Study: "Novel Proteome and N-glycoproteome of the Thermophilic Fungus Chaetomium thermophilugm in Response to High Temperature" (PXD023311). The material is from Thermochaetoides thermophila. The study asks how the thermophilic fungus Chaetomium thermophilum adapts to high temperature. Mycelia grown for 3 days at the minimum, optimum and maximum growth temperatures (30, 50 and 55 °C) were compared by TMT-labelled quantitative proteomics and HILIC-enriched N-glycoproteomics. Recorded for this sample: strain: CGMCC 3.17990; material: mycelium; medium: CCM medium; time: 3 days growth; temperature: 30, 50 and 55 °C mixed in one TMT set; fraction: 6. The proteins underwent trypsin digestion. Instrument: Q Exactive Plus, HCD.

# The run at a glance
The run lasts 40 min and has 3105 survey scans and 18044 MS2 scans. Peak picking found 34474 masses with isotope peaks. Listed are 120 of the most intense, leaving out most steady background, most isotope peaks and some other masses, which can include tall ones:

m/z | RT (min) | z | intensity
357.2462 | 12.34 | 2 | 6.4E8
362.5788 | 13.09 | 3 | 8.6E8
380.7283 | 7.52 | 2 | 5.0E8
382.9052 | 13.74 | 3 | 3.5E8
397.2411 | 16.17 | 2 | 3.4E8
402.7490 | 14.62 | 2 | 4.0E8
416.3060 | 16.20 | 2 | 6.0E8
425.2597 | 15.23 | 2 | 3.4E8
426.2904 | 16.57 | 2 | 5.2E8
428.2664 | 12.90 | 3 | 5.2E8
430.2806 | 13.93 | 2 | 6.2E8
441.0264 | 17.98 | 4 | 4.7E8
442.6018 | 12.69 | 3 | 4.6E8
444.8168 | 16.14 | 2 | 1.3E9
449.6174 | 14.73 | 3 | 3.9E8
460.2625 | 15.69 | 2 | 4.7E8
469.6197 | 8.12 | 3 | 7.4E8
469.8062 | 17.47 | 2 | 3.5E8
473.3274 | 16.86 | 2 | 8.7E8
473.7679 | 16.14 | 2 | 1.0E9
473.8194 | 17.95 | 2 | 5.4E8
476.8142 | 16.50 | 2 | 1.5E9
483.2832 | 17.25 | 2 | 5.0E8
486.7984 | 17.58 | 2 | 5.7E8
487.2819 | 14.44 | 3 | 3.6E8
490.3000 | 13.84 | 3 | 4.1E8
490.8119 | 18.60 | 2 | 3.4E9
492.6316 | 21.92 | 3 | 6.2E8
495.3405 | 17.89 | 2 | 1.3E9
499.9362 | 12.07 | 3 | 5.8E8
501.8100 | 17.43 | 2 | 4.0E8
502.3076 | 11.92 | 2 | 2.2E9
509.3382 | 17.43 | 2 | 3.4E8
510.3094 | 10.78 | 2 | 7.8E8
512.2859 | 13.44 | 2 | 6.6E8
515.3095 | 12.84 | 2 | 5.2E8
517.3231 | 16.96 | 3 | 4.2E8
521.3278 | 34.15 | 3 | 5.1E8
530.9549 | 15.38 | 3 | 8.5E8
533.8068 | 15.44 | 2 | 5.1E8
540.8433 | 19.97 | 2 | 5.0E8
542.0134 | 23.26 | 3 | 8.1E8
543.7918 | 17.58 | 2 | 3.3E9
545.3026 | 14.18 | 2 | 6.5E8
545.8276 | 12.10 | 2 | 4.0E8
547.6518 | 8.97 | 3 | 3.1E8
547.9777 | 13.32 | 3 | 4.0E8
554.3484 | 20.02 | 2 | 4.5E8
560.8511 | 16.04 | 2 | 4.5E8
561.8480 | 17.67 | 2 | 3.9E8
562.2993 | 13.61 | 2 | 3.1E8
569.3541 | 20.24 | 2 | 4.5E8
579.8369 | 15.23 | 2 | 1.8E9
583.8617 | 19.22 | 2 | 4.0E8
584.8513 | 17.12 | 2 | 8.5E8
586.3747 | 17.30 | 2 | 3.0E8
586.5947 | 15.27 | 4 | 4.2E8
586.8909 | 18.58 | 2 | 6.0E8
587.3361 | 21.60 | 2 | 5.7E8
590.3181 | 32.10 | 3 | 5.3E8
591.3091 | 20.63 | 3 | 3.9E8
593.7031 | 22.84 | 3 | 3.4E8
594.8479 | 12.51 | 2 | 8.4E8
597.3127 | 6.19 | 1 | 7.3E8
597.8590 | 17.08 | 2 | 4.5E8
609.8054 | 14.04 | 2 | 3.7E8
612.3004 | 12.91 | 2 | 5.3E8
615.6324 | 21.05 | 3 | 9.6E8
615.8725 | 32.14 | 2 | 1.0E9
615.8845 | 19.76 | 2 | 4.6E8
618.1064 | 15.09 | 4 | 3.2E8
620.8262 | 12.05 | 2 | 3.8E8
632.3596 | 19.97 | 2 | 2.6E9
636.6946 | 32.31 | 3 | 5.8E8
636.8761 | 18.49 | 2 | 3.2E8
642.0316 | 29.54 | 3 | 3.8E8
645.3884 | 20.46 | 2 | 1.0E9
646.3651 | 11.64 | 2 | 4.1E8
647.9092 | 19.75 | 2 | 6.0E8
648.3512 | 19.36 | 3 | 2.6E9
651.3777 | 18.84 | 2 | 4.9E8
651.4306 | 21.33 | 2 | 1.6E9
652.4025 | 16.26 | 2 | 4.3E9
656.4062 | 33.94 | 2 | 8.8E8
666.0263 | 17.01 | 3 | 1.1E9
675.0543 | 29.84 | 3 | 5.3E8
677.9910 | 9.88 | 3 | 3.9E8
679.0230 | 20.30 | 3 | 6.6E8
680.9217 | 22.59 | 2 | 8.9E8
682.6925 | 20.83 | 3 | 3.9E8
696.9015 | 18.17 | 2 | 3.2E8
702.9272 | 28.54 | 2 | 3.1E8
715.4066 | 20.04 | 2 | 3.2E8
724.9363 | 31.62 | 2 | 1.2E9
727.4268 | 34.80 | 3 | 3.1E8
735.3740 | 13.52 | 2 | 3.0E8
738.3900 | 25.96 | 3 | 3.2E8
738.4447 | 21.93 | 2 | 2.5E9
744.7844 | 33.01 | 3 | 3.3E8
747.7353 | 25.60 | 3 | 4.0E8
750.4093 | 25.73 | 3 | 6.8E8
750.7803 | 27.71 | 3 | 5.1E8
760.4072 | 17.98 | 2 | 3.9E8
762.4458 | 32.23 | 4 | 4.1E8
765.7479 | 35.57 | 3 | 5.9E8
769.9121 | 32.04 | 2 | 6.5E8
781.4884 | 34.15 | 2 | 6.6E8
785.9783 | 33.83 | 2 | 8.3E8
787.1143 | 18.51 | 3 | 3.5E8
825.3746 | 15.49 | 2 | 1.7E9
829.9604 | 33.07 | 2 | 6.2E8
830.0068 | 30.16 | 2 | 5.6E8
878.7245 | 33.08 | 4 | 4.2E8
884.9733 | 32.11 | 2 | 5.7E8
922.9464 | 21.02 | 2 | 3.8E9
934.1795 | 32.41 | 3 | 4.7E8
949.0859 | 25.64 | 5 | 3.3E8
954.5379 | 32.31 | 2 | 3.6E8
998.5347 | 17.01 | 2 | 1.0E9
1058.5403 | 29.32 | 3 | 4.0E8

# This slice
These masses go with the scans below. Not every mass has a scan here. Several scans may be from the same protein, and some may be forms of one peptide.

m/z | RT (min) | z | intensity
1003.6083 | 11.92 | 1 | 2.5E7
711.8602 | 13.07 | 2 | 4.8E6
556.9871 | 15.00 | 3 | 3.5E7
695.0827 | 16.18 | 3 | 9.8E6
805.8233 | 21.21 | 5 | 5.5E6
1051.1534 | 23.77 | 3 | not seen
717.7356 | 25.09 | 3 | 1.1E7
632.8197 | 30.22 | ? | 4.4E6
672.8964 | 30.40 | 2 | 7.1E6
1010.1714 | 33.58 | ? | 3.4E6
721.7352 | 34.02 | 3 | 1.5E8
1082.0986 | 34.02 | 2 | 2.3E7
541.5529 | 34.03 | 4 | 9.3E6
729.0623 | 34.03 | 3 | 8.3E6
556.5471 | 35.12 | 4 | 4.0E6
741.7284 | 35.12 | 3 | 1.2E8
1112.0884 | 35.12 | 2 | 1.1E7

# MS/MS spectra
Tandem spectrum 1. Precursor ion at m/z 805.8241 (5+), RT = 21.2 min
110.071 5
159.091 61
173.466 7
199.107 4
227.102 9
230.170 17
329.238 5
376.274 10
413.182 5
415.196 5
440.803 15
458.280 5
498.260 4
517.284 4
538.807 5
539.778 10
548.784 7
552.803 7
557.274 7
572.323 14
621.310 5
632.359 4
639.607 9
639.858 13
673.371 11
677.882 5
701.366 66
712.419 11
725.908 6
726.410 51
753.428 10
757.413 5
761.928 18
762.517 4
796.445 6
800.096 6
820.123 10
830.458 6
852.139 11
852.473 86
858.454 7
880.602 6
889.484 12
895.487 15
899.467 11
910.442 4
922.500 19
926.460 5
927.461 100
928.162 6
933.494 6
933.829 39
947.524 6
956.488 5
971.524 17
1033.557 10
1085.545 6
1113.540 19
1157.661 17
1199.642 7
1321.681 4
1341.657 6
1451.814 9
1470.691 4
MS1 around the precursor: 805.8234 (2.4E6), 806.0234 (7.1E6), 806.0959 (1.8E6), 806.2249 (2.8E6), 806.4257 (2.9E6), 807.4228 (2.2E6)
Peptide candidates:
1. [TMT6plex]-VENEPEWLDEPAEGK[TMT6plex]PSHAPTEEDFK[TMT6plex]K[TMT6plex] (0.99)
Ion assignments:
| m/z | ion |
|---|---|
| 110.07 | H immonium |
| 159.09 | W immonium |
| 199.11 | internal-PT |
| 227.10 | internal-EP |
| 230.17 | cleaved tag |
| 329.24 | b1 |
| 376.27 | y1 |
| 413.18 | internal-PEW |
| 415.20 | internal-WLD |
| 440.80 | y3++ |
| 458.28 | b2 |
| 572.32 | b3 |
| 673.37 | a4 |
| 677.88 | y7++ |
| 701.37 | b4 |
| 712.42 | internal-PAEGK[TMT6plex] |
| 726.41 | y8++ |
| 753.43 | y14+++ |
| 761.93 | y9++ |
| 796.45 | y15+++ |
| 820.12 | y16+++ |
| 830.46 | y10++ |
| 852.47 | y17+++ |
| 880.60 | y3 |
| 895.49 | y18+++ |
| 899.47 | a6 |
| 910.44 | b6-NH3 |
| 922.50 | y12++ |
| 927.46 | b6 |
| 933.83 | y19+++ |
| 971.52 | y20+++ |
| 1033.56 | y21+++ |
| 1085.55 | a7 |
| 1113.54 | b7 |
| 1341.66 | b9 |
| 1451.81 | y8 |
| 1470.69 | b10 |
Probable co-eluting peptide: [TMT6plex]-AYPAPEHTYPIAEEELK[TMT6plex], charge 3, m/z 806.10; its peaks: b4 632.36, b6 858.45, y6 947.52, y8 1157.66

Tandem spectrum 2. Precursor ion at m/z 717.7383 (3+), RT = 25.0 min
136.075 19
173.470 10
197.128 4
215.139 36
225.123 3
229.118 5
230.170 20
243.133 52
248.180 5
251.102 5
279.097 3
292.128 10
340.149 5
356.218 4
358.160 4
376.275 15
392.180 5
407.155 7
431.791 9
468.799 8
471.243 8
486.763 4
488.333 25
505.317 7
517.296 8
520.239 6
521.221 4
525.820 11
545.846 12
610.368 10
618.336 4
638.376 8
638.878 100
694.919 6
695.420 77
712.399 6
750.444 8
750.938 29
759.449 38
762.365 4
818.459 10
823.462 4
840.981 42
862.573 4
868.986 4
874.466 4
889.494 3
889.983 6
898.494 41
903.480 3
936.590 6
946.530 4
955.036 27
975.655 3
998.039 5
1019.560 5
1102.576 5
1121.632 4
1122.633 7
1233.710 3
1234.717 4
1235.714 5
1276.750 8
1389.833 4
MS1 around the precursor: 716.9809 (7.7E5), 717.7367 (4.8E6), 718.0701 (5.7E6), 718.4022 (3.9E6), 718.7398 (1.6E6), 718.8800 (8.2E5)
Peptide candidates:
1. LELDYQLGEDIK[TMT6plex]EK[TMT6plex] (0.99)
Ion assignments:
| m/z | ion |
|---|---|
| 136.08 | Y immonium |
| 215.14 | a2 |
| 225.12 | b2-H2O |
| 229.12 | internal-LD |
| 230.17 | cleaved tag |
| 243.13 | b2 |
| 251.10 | internal-DY-CO |
| 279.10 | internal-DY |
| 292.13 | internal-YQ |
| 340.15 | internal-ELD-H2O |
| 356.22 | b3 |
| 358.16 | internal-ELD |
| 376.28 | y1 |
| 392.18 | internal-LDY |
| 407.16 | internal-DYQ |
| 431.79 | y3++ |
| 471.24 | b4 |
| 488.33 | y4++ |
| 505.32 | y2 |
| 520.24 | internal-LDYQ |
| 521.22 | internal-ELDY |
| 545.85 | y5++ |
| 610.37 | y6++ |
| 638.88 | y7++ |
| 695.42 | y8++ |
| 750.44 | y9-H2O++ |
| 750.94 | y9-NH3++ |
| 759.45 | y9++ |
| 762.37 | b6 |
| 840.98 | y10++ |
| 862.57 | y3 |
| 889.49 | y11-H2O++ |
| 889.98 | y11-NH3++ |
| 898.49 | y11++ |
| 946.53 | y12-NH3++ |
| 955.04 | y12++ |
| 975.66 | y4 |
| 1019.56 | y13++ |
| 1276.75 | y7 |
| 1389.83 | y8 |

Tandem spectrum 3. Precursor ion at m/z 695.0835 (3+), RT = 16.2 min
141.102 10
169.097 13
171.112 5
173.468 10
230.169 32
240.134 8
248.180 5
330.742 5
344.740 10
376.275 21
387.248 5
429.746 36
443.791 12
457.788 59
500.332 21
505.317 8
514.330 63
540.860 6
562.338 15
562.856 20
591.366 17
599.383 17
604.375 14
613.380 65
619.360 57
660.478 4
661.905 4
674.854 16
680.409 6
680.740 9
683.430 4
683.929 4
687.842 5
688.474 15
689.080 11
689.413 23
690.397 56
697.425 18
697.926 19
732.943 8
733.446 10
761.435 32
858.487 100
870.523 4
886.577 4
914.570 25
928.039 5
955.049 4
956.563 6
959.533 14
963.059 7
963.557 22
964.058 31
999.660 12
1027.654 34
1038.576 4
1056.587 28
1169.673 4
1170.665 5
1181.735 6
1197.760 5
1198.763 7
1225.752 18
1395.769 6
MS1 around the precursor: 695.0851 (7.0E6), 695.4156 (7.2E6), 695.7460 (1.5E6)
Peptide candidates:
1. [TMT6plex]-TK[TMT6plex]PELPTPAAGGEK[TMT6plex] (0.99)
Ion assignments:
| m/z | ion |
|---|---|
| 141.10 | internal-PA-CO |
| 169.10 | internal-PA |
| 230.17 | cleaved tag |
| 240.13 | internal-PAA |
| 344.74 | b2++ |
| 376.28 | y1 |
| 429.75 | y7++ |
| 457.79 | b4++ |
| 505.32 | y2 |
| 514.33 | b5++ |
| 562.34 | y3 |
| 562.86 | b6++ |
| 604.38 | b7-H2O++ |
| 613.38 | b7++ |
| 619.36 | y4 |
| 660.48 | a2 |
| 661.91 | b8++ |
| 688.47 | b2 |
| 689.08 | precursor-H2O+++ |
| 689.41 | precursor-NH3+++ |
| 690.40 | y5 |
| 697.43 | b9++ |
| 697.93 | b9++ M+1 |
| 732.94 | b10++ |
| 733.45 | b10++ M+1 |
| 761.44 | y6 |
| 858.49 | y7 |
| 886.58 | a4 |
| 914.57 | b4 |
| 959.53 | y8 |
| 999.66 | a5 |
| 1027.65 | b5 |
| 1038.58 | y9-H2O |
| 1056.59 | y9 |
| 1169.67 | y10 |
| 1197.76 | a7 |
| 1198.76 | a7 M+1 |
| 1225.75 | b7 |
| 1395.77 | y12 |

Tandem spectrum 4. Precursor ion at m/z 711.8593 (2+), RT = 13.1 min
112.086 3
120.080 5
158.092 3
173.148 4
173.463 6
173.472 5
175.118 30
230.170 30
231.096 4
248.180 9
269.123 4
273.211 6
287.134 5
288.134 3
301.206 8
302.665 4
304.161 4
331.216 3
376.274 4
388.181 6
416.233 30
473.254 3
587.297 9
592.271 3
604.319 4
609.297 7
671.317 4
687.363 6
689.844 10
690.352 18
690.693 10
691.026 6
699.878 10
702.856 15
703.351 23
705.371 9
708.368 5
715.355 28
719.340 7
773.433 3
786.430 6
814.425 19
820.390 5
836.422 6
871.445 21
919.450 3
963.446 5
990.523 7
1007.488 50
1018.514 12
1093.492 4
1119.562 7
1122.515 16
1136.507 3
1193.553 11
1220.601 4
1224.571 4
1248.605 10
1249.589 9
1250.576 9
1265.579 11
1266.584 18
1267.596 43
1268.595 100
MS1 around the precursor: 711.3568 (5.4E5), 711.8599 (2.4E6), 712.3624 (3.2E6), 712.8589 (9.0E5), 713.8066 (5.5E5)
Peptide candidates:
1. [TMT6plex]-AN[Deamidated]GNQVGFTER (0.99)
Ion assignments:
| m/z | ion |
|---|---|
| 112.09 | R-NH3 immonium |
| 120.08 | F immonium |
| 158.09 | y1-NH3 |
| 175.12 | y1 |
| 230.17 | cleaved tag |
| 231.10 | internal-TE |
| 273.21 | a1 |
| 287.13 | y2-NH3 |
| 301.21 | b1 |
| 304.16 | y2 |
| 388.18 | y3-NH3 |
| 416.23 | b2 |
| 473.25 | b3 |
| 587.30 | b4 |
| 592.27 | y5-NH3 |
| 609.30 | y5 |
| 687.36 | a5 |
| 690.35 | y6-H2O |
| 702.86 | precursor-H2O++ |
| 703.35 | precursor-NH3++ |
| 708.37 | y6 |
| 715.36 | b5 |
| 786.43 | a6 |
| 814.43 | b6 |
| 836.42 | y7 |
| 871.45 | b7 |
| 990.52 | a8 |
| 1007.49 | y9 |
| 1018.51 | b8 |
| 1119.56 | b9 |
| 1122.52 | y10 |
| 1220.60 | a10 |
| 1248.61 | b10 |

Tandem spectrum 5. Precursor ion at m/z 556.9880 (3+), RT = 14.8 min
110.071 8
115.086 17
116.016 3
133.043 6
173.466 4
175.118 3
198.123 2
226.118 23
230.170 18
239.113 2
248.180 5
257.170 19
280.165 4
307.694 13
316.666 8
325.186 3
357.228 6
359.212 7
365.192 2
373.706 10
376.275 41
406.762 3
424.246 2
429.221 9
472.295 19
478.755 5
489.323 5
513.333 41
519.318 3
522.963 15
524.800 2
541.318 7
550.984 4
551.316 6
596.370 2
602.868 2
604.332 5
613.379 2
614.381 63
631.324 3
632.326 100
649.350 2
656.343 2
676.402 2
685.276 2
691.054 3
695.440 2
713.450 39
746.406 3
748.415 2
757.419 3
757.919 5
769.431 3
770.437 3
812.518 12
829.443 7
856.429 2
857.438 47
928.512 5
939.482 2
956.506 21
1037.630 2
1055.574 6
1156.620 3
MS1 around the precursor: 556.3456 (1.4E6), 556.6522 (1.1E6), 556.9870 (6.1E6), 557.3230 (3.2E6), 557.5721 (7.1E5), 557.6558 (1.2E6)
Peptide candidates:
1. [TMT6plex]-EIC[Carbamidomethyl]PQVVTHK[TMT6plex] (0.99)
Ion assignments:
| m/z | ion |
|---|---|
| 110.07 | H immonium |
| 133.04 | C(cam) immonium |
| 198.12 | internal-PQ-CO |
| 226.12 | internal-PQ |
| 230.17 | cleaved tag |
| 239.11 | internal-TH |
| 257.17 | y2++ |
| 307.69 | y3++ |
| 325.19 | internal-PQV |
| 357.23 | y4++ |
| 359.21 | b1 |
| 376.28 | y1 |
| 406.76 | y5++ |
| 472.30 | b2 |
| 513.33 | y2 |
| 519.32 | y7++ |
| 550.98 | precursor-H2O+++ |
| 551.32 | precursor-NH3+++ |
| 596.37 | y3-H2O |
| 604.33 | a3 |
| 614.38 | y3 |
| 632.33 | b3 |
| 695.44 | y4-H2O |
| 713.45 | y4 |
| 812.52 | y5 |
| 829.44 | a5 |
| 857.44 | b5 |
| 928.51 | a6 |
| 939.48 | b6-NH3 |
| 956.51 | b6 |
| 1037.63 | y7 |
| 1055.57 | b7 |
| 1156.62 | b8 |

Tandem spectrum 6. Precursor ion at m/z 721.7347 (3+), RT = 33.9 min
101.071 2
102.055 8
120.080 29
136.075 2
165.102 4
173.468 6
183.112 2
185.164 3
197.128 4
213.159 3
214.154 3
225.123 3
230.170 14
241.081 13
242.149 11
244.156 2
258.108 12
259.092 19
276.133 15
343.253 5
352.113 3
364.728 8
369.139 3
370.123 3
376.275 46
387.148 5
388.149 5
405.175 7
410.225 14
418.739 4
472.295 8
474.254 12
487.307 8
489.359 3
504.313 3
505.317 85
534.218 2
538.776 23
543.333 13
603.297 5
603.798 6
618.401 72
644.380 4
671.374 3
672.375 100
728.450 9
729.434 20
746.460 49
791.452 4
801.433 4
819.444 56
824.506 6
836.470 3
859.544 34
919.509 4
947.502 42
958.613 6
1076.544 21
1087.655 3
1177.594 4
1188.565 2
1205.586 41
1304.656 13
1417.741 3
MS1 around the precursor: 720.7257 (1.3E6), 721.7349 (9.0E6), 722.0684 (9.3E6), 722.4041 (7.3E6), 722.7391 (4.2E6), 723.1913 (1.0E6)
Peptide candidates:
1. [TMT6plex]-LEAEFQEEVLQLEK[TMT6plex] (0.99)
Ion assignments:
| m/z | ion |
|---|---|
| 101.07 | Q immonium |
| 102.06 | E immonium |
| 120.08 | F immonium |
| 185.16 | internal-VL-CO |
| 213.16 | internal-VL |
| 214.15 | internal-LQ-CO |
| 230.17 | cleaved tag |
| 241.08 | internal-EE-H2O |
| 242.15 | internal-LQ |
| 244.16 | y2-H2O++ |
| 258.11 | internal-QE |
| 259.09 | internal-EE |
| 276.13 | internal-FQ |
| 343.25 | b1 |
| 364.73 | y4-H2O++ |
| 369.14 | internal-QEE-H2O |
| 376.28 | y1 |
| 387.15 | internal-QEE |
| 405.18 | internal-EFQ |
| 472.30 | b2 |
| 487.31 | y2-H2O |
| 505.32 | y2 |
| 534.22 | internal-EFQE |
| 543.33 | b3 |
| 618.40 | y3 |
| 644.38 | a4 |
| 672.38 | b4 |
| 728.45 | y4-H2O |
| 729.43 | y4-NH3 |
| 746.46 | y4 |
| 791.45 | a5 |
| 801.43 | b5-H2O |
| 819.44 | b5 |
| 859.54 | y5 |
| 919.51 | a6 |
| 947.50 | b6 |
| 958.61 | y6 |
| 1076.54 | b7 |
| 1087.66 | y7 |
| 1177.59 | a8 |
| 1188.57 | b8-NH3 |
| 1205.59 | b8 |
| 1304.66 | b9 |
| 1417.74 | b10 |

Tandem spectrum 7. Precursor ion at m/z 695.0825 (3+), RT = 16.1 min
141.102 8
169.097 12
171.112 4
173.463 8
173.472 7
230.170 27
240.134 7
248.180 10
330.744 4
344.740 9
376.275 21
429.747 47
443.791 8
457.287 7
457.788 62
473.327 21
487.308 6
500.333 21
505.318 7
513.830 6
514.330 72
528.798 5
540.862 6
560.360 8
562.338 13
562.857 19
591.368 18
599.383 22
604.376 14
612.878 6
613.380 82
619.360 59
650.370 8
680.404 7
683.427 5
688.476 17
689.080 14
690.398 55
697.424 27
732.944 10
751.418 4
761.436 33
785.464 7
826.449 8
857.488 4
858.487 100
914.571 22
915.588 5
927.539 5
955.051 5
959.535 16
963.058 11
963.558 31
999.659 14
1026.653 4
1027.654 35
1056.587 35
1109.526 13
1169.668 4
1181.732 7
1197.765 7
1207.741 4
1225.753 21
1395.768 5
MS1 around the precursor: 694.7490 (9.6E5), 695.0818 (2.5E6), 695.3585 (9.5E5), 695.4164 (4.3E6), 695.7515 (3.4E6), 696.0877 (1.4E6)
The same precursor as scan 3 and at about the same time. Shared peaks include that scan's y5, y6, y7, y7++, y8, y9, y10 and y12.
Peptide candidates:
1. [TMT6plex]-TK[TMT6plex]PELPTPAAGGEK[TMT6plex] (0.99)
Ion assignments:
| m/z | ion |
|---|---|
| 141.10 | internal-PA-CO |
| 169.10 | internal-PA |
| 230.17 | cleaved tag |
| 240.13 | internal-PAA |
| 344.74 | b2++ |
| 376.28 | y1 |
| 429.75 | y7++ |
| 457.79 | b4++ |
| 487.31 | y2-H2O |
| 505.32 | y2 |
| 514.33 | b5++ |
| 528.80 | y9++ |
| 562.34 | y3 |
| 562.86 | b6++ |
| 604.38 | b7-H2O++ |
| 613.38 | b7++ |
| 619.36 | y4 |
| 688.48 | b2 |
| 689.08 | precursor-H2O+++ |
| 690.40 | y5 |
| 697.42 | b9++ |
| 732.94 | b10++ |
| 761.44 | y6 |
| 858.49 | y7 |
| 914.57 | b4 |
| 959.54 | y8 |
| 999.66 | a5 |
| 1027.65 | b5 |
| 1056.59 | y9 |
| 1169.67 | y10 |
| 1197.77 | a7 |
| 1207.74 | b7-H2O |
| 1225.75 | b7 |
| 1395.77 | y12 |

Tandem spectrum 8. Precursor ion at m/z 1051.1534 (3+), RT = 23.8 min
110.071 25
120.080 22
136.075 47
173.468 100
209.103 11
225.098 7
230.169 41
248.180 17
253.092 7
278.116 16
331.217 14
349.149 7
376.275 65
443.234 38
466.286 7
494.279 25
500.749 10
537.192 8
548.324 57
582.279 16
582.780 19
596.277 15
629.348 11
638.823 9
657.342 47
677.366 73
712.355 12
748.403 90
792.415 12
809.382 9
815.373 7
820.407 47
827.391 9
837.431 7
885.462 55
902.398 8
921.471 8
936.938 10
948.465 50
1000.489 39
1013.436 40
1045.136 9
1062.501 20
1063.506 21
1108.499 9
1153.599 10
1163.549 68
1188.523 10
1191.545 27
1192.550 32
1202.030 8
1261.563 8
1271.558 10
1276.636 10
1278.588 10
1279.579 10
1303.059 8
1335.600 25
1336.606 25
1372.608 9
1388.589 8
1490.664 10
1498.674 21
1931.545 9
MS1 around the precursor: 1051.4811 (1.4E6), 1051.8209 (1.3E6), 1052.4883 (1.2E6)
Peptide candidates:
1. [TMT6plex]-TYYYQNESGYGGDFIYDHAEGDK[TMT6plex] picked at isotope +1 (0.99)
Ion assignments:
| m/z | ion |
|---|---|
| 110.07 | H immonium |
| 120.08 | F immonium |
| 136.08 | Y immonium |
| 209.10 | internal-HA |
| 225.10 | internal-DH-CO |
| 230.17 | cleaved tag |
| 253.09 | internal-DH |
| 331.22 | b1 |
| 376.28 | y1 |
| 443.23 | y6++ |
| 466.29 | a2 |
| 494.28 | b2 |
| 500.75 | y7++ |
| 548.32 | y3 |
| 582.28 | y8++ |
| 582.78 | y8++ M+1 |
| 629.35 | a3 |
| 638.82 | y9++ |
| 657.34 | b3 |
| 677.37 | y4 |
| 712.36 | y10++ |
| 748.40 | y5 |
| 792.42 | a4 |
| 820.41 | b4 |
| 885.46 | y6 |
| 936.94 | y15++ |
| 948.47 | b5 |
| 1000.49 | y7 |
| 1045.14 | precursor-NH3+++ |
| 1062.50 | b6 |
| 1063.51 | b6 M+1 |
| 1163.55 | y8 |
| 1191.55 | b7 |
| 1192.55 | b7 M+1 |
| 1202.03 | b18++ |
| 1261.56 | b8-NH3 |
| 1276.64 | y9 |
| 1278.59 | b8 |
| 1335.60 | b9 |
| 1336.61 | b9 M+1 |
| 1498.67 | b10 |

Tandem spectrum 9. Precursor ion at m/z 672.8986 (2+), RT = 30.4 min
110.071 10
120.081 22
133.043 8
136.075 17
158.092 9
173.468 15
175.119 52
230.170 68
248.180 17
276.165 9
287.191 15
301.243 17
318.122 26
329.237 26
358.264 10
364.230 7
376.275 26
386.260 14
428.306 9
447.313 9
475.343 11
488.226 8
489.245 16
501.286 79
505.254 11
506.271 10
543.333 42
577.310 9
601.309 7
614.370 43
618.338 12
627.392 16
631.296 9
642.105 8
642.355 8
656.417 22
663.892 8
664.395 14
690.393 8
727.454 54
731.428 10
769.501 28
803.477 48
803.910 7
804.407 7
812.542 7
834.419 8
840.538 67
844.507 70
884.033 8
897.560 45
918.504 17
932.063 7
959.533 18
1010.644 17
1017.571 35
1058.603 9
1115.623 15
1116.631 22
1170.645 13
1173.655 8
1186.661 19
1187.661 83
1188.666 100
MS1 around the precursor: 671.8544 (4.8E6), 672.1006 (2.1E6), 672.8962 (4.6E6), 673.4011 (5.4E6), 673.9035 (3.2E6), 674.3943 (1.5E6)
Peptide candidates:
1. [TMT6plex]-GVDIILGLC[Carbamidomethyl]R (0.99)
Ion assignments:
| m/z | ion |
|---|---|
| 133.04 | C(cam) immonium |
| 158.09 | y1-NH3 |
| 175.12 | y1 |
| 230.17 | cleaved tag |
| 287.19 | b1 |
| 318.12 | y2-NH3 |
| 358.26 | a2 |
| 386.26 | b2 |
| 488.23 | y4-NH3 |
| 501.29 | b3 |
| 505.25 | y4 |
| 601.31 | y5-NH3 |
| 614.37 | b4 |
| 618.34 | y5 |
| 663.89 | precursor-H2O++ |
| 727.45 | b5 |
| 731.43 | y6 |
| 812.54 | a6 |
| 840.54 | b6 |
| 844.51 | y7 |
| 897.56 | b7 |
| 959.53 | y8 |
| 1010.64 | b8 |
| 1058.60 | y9 |

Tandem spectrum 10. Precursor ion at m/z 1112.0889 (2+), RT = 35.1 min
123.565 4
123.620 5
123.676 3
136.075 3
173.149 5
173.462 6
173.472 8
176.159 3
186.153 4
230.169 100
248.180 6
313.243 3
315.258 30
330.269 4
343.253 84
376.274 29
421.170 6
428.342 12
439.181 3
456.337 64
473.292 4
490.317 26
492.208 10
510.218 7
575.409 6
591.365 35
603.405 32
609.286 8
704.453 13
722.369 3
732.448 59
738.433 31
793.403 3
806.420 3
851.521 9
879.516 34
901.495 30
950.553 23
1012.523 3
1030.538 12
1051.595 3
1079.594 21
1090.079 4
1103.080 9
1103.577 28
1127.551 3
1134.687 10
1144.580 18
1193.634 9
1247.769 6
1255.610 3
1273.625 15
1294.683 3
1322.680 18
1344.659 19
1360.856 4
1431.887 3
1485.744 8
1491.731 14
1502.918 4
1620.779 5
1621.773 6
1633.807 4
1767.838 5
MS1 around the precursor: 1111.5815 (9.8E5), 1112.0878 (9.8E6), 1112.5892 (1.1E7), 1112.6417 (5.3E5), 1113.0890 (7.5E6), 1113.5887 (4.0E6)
Peptide candidates:
1. [TMT6plex]-LIFEFAENEYFTNK[TMT6plex] (0.99)
Ion assignments:
| m/z | ion |
|---|---|
| 136.08 | Y immonium |
| 230.17 | cleaved tag |
| 315.26 | a1 |
| 343.25 | b1 |
| 376.27 | y1 |
| 428.34 | a2 |
| 456.34 | b2 |
| 473.29 | y2-NH3 |
| 490.32 | y2 |
| 575.41 | a3 |
| 591.37 | y3 |
| 603.41 | b3 |
| 704.45 | a4 |
| 732.45 | b4 |
| 738.43 | y4 |
| 851.52 | a5 |
| 879.52 | b5 |
| 901.50 | y5 |
| 950.55 | b6 |
| 1012.52 | y6-H2O |
| 1030.54 | y6 |
| 1051.60 | a7 |
| 1079.59 | b7 |
| 1103.08 | precursor-H2O++ |
| 1103.58 | precursor-NH3++ |
| 1127.55 | y7-NH3 |
| 1144.58 | y7 |
| 1193.63 | b8 |
| 1255.61 | y8-H2O |
| 1273.63 | y8 |
| 1294.68 | a9 |
| 1322.68 | b9 |
| 1344.66 | y9 |
| 1485.74 | b10 |
| 1491.73 | y10 |
| 1620.78 | y11 |
| 1621.77 | y11 M+1 |
| 1767.84 | y12 |

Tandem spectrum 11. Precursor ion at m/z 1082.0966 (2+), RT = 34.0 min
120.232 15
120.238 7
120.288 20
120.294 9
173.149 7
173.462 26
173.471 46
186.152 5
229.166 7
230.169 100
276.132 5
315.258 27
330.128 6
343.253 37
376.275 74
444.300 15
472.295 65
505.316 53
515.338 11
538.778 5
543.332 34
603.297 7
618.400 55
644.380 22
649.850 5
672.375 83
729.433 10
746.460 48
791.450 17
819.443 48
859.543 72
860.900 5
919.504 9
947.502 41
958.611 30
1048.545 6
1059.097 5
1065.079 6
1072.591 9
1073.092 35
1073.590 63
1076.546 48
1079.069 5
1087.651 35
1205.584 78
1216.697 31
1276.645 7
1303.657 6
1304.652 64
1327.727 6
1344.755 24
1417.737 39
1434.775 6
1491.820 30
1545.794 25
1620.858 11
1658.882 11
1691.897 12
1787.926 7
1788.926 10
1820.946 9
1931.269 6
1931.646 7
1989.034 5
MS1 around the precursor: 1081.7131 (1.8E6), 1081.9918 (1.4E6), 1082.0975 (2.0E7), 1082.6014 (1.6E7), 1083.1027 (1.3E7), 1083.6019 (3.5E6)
Same neutral mass as scan 6, in a different charge state and at about the same time. Shared peaks include scan 6's b10, y1, y2, y3, y4, y5, y6 and y7.
Peptide candidates:
1. [TMT6plex]-LEAEFQEEVLQLEK[TMT6plex] (0.99)
Ion assignments:
| m/z | ion |
|---|---|
| 230.17 | cleaved tag |
| 276.13 | internal-FQ |
| 315.26 | a1 |
| 330.13 | internal-EAE |
| 343.25 | b1 |
| 376.28 | y1 |
| 444.30 | a2 |
| 472.30 | b2 |
| 505.32 | y2 |
| 515.34 | a3 |
| 543.33 | b3 |
| 618.40 | y3 |
| 644.38 | a4 |
| 672.38 | b4 |
| 729.43 | y4-NH3 |
| 746.46 | y4 |
| 791.45 | a5 |
| 819.44 | b5 |
| 859.54 | y5 |
| 919.50 | a6 |
| 947.50 | b6 |
| 958.61 | y6 |
| 1048.55 | a7 |
| 1073.09 | precursor-H2O++ |
| 1073.59 | precursor-NH3++ |
| 1076.55 | b7 |
| 1087.65 | y7 |
| 1205.58 | b8 |
| 1216.70 | y8 |
| 1304.65 | b9 |
| 1327.73 | y9-NH3 |
| 1344.76 | y9 |
| 1417.74 | b10 |
| 1491.82 | y10 |
| 1545.79 | b11 |
| 1620.86 | y11 |
| 1658.88 | b12 |
| 1691.90 | y12 |
| 1787.93 | b13 |
| 1788.93 | b13 M+1 |
| 1820.95 | y13 |

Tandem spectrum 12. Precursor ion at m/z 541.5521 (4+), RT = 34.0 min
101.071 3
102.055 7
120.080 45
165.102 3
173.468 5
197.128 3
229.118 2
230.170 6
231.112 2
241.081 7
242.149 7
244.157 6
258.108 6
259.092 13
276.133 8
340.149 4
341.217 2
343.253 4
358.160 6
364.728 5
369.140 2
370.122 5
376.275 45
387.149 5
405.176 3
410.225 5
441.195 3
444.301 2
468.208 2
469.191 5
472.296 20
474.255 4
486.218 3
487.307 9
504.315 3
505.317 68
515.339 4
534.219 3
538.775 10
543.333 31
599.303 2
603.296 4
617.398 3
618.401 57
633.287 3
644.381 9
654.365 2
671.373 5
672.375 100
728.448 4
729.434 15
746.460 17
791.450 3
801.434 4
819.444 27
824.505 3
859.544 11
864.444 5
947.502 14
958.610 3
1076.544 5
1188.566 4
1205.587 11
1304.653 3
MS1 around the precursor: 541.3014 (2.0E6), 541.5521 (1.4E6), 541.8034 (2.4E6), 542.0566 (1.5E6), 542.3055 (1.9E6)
The same neutral mass as scan 11, at another charge and at about the same time. The peaks in common include scan 11's b8, b9, y1, y2, y3, y4, y5 and y6.
Peptide candidates:
1. [TMT6plex]-LEAEFQEEVLQLEK[TMT6plex] (0.99)
Ion assignments:
| m/z | ion |
|---|---|
| 101.07 | Q immonium |
| 102.06 | E immonium |
| 120.08 | F immonium |
| 229.12 | internal-EV |
| 230.17 | cleaved tag |
| 241.08 | internal-EE-H2O |
| 242.15 | internal-LQ |
| 244.16 | y2-H2O++ |
| 258.11 | internal-QE |
| 259.09 | internal-EE |
| 276.13 | internal-FQ |
| 340.15 | internal-EEV-H2O |
| 341.22 | internal-VLQ |
| 343.25 | b1 |
| 358.16 | internal-EEV |
| 364.73 | y4-H2O++ |
| 369.14 | internal-QEE-H2O |
| 376.28 | y1 |
| 387.15 | internal-QEE |
| 405.18 | internal-EFQ |
| 444.30 | a2 |
| 472.30 | b2 |
| 486.22 | internal-QEEV |
| 487.31 | y2-H2O |
| 505.32 | y2 |
| 515.34 | a3 |
| 534.22 | internal-EFQE |
| 543.33 | b3 |
| 618.40 | y3 |
| 644.38 | a4 |
| 654.37 | b4-H2O |
| 672.38 | b4 |
| 728.45 | y4-H2O |
| 729.43 | y4-NH3 |
| 746.46 | y4 |
| 791.45 | a5 |
| 801.43 | b5-H2O |
| 819.44 | b5 |
| 859.54 | y5 |
| 947.50 | b6 |
| 958.61 | y6 |
| 1076.54 | b7 |
| 1188.57 | b8-NH3 |
| 1205.59 | b8 |
| 1304.65 | b9 |

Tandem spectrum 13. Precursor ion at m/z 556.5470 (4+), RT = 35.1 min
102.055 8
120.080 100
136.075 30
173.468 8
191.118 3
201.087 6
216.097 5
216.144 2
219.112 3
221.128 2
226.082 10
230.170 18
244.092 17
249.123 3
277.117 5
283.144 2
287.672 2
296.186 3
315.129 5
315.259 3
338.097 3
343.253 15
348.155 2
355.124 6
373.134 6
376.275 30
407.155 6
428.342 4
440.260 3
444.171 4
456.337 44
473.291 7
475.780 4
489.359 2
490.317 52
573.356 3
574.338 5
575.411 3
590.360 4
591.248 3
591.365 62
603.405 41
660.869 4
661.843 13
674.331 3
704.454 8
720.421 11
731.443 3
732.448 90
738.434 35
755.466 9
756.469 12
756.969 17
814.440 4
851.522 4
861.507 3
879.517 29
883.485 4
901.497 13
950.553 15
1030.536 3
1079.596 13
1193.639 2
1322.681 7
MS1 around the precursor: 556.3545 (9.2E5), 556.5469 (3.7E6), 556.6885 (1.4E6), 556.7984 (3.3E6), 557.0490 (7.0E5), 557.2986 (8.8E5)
Same neutral mass as scan 10, in a different charge state and at about the same time. Shared peaks include that scan's b8, b9, y1, y2, y3, y4, y5 and y6.
Peptide candidates:
1. [TMT6plex]-LIFEFAENEYFTNK[TMT6plex] (0.99)
Ion assignments:
| m/z | ion |
|---|---|
| 102.06 | E immonium |
| 120.08 | F immonium |
| 136.08 | Y immonium |
| 191.12 | internal-FA-CO |
| 201.09 | internal-AE |
| 216.10 | internal-TN |
| 219.11 | internal-FA |
| 221.13 | internal-FT-CO |
| 226.08 | internal-EN-H2O |
| 230.17 | cleaved tag |
| 244.09 | internal-EN |
| 249.12 | internal-FT |
| 277.12 | internal-FE |
| 287.67 | y3-NH3++ |
| 296.19 | y3++ |
| 315.13 | internal-AEN |
| 315.26 | a1 |
| 343.25 | b1 |
| 348.16 | internal-EFA |
| 355.12 | internal-ENE-H2O |
| 373.13 | internal-ENE |
| 376.28 | y1 |
| 407.16 | internal-NEY |
| 428.34 | a2 |
| 444.17 | internal-AENE |
| 456.34 | b2 |
| 473.29 | y2-NH3 |
| 490.32 | y2 |
| 573.36 | y3-H2O |
| 574.34 | y3-NH3 |
| 575.41 | a3 |
| 591.37 | y3 |
| 603.41 | b3 |
| 704.45 | a4 |
| 720.42 | y4-H2O |
| 732.45 | b4 |
| 738.43 | y4 |
| 851.52 | a5 |
| 861.51 | b5-H2O |
| 879.52 | b5 |
| 883.49 | y5-H2O |
| 901.50 | y5 |
| 950.55 | b6 |
| 1030.54 | y6 |
| 1079.60 | b7 |
| 1193.64 | b8 |
| 1322.68 | b9 |

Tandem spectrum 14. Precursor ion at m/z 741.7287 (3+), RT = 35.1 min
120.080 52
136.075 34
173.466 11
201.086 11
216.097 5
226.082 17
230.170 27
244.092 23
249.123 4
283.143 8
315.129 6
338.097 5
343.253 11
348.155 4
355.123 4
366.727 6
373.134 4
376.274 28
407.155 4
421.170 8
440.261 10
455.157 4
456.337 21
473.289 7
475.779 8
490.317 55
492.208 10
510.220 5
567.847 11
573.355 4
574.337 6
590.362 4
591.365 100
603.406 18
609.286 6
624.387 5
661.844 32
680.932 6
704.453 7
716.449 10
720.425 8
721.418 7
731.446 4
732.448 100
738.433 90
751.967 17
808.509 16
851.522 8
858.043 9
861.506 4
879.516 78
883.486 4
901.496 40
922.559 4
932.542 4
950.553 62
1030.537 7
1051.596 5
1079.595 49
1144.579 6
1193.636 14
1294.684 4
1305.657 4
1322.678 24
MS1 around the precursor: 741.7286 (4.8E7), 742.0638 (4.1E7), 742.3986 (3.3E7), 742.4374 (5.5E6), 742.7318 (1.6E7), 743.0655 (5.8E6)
The same neutral mass as scan 10, in a different charge state and at about the same time. Shared peaks include scan 10's b9, y1, y2, y3, y4, y5, y6 and y7.
Peptide candidates:
1. [TMT6plex]-LIFEFAENEYFTNK[TMT6plex] (0.99)
Ion assignments:
| m/z | ion |
|---|---|
| 120.08 | F immonium |
| 136.08 | Y immonium |
| 201.09 | internal-AE |
| 216.10 | internal-TN |
| 226.08 | internal-EN-H2O |
| 230.17 | cleaved tag |
| 244.09 | internal-EN |
| 249.12 | internal-FT |
| 315.13 | internal-AEN |
| 343.25 | b1 |
| 348.16 | internal-EFA |
| 355.12 | internal-ENE-H2O |
| 373.13 | internal-ENE |
| 376.27 | y1 |
| 407.16 | internal-NEY |
| 456.34 | b2 |
| 473.29 | y2-NH3 |
| 490.32 | y2 |
| 573.36 | y3-H2O |
| 574.34 | y3-NH3 |
| 591.37 | y3 |
| 603.41 | b3 |
| 704.45 | a4 |
| 720.43 | y4-H2O |
| 732.45 | b4 |
| 738.43 | y4 |
| 851.52 | a5 |
| 861.51 | b5-H2O |
| 879.52 | b5 |
| 883.49 | y5-H2O |
| 901.50 | y5 |
| 922.56 | a6 |
| 932.54 | b6-H2O |
| 950.55 | b6 |
| 1030.54 | y6 |
| 1051.60 | a7 |
| 1079.60 | b7 |
| 1144.58 | y7 |
| 1193.64 | b8 |
| 1294.68 | a9 |
| 1305.66 | b9-NH3 |
| 1322.68 | b9 |

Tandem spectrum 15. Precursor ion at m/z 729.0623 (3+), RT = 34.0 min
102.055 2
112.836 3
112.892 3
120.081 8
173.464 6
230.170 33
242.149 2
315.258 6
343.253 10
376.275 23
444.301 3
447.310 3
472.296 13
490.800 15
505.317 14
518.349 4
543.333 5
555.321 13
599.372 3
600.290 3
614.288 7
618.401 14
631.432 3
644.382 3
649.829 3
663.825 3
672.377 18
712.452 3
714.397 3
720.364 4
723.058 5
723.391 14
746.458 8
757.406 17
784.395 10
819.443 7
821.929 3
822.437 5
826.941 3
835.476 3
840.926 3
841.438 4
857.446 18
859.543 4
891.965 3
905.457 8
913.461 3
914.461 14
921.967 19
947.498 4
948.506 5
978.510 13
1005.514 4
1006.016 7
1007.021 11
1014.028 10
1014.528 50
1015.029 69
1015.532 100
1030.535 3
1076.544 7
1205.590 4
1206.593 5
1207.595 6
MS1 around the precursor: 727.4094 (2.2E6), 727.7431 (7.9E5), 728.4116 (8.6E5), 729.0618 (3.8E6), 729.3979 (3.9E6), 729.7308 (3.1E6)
Peptide candidates: unidentified

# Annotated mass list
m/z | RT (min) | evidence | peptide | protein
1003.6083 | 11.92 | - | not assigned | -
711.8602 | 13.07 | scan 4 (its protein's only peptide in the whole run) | [TMT6plex]-AN[Deamidated]GNQVGFTER | Mitochondrial 2-oxoglutarate/malate carrier protein (G0SAK7) (rests on one peptide)
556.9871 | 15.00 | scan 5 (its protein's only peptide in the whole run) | [TMT6plex]-EIC[Carbamidomethyl]PQVVTHK[TMT6plex] | L-arabinitol 4-dehydrogenase (G0SCT3) (rests on one peptide)
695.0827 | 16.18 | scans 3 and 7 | [TMT6plex]-TK[TMT6plex]PELPTPAAGGEK[TMT6plex] | Uncharacterized protein (G0S5R9)
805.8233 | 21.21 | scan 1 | [TMT6plex]-VENEPEWLDEPAEGK[TMT6plex]PSHAPTEEDFK[TMT6plex]K[TMT6plex] | Uncharacterized protein (G0S5R9)
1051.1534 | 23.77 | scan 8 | [TMT6plex]-TYYYQNESGYGGDFIYDHAEGDK[TMT6plex] picked at isotope +1 | Putative nucleosome assembly protein (G0S7G8)
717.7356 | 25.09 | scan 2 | LELDYQLGEDIK[TMT6plex]EK[TMT6plex] | Putative nucleosome assembly protein (G0S7G8)
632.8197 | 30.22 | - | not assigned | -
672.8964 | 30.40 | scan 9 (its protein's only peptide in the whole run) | [TMT6plex]-GVDIILGLC[Carbamidomethyl]R | UNC-45/Cro1/She4 central domain-containing protein (G0RXV7) (rests on one peptide)
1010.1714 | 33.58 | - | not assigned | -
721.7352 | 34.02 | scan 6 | [TMT6plex]-LEAEFQEEVLQLEK[TMT6plex] | Putative nucleosome assembly protein (G0S7G8)
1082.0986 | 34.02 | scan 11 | [TMT6plex]-LEAEFQEEVLQLEK[TMT6plex] | Putative nucleosome assembly protein (G0S7G8)
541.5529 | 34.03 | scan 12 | [TMT6plex]-LEAEFQEEVLQLEK[TMT6plex] | Putative nucleosome assembly protein (G0S7G8)
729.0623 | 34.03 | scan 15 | not assigned | -
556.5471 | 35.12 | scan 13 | [TMT6plex]-LIFEFAENEYFTNK[TMT6plex] | Putative nucleosome assembly protein (G0S7G8)
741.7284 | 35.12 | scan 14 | [TMT6plex]-LIFEFAENEYFTNK[TMT6plex] | Putative nucleosome assembly protein (G0S7G8)
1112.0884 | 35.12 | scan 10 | [TMT6plex]-LIFEFAENEYFTNK[TMT6plex] | Putative nucleosome assembly protein (G0S7G8)

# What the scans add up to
- Scans 1, 3 and 7: 2 peptides of Uncharacterized protein (CTHT_0033390, G0S5R9, Chaetomium thermophilum). These scans cover residues 310-336 and 431-444 of its 885 residues.
- Scans 2, 6, 8, 10, 11, 12, 13 and 14: 4 peptides of Putative nucleosome assembly protein (CTHT_0028090, G0S7G8, Chaetomium thermophilum). These scans cover residues 103-116, 224-237, 242-264 and 327-340 of its 408 residues.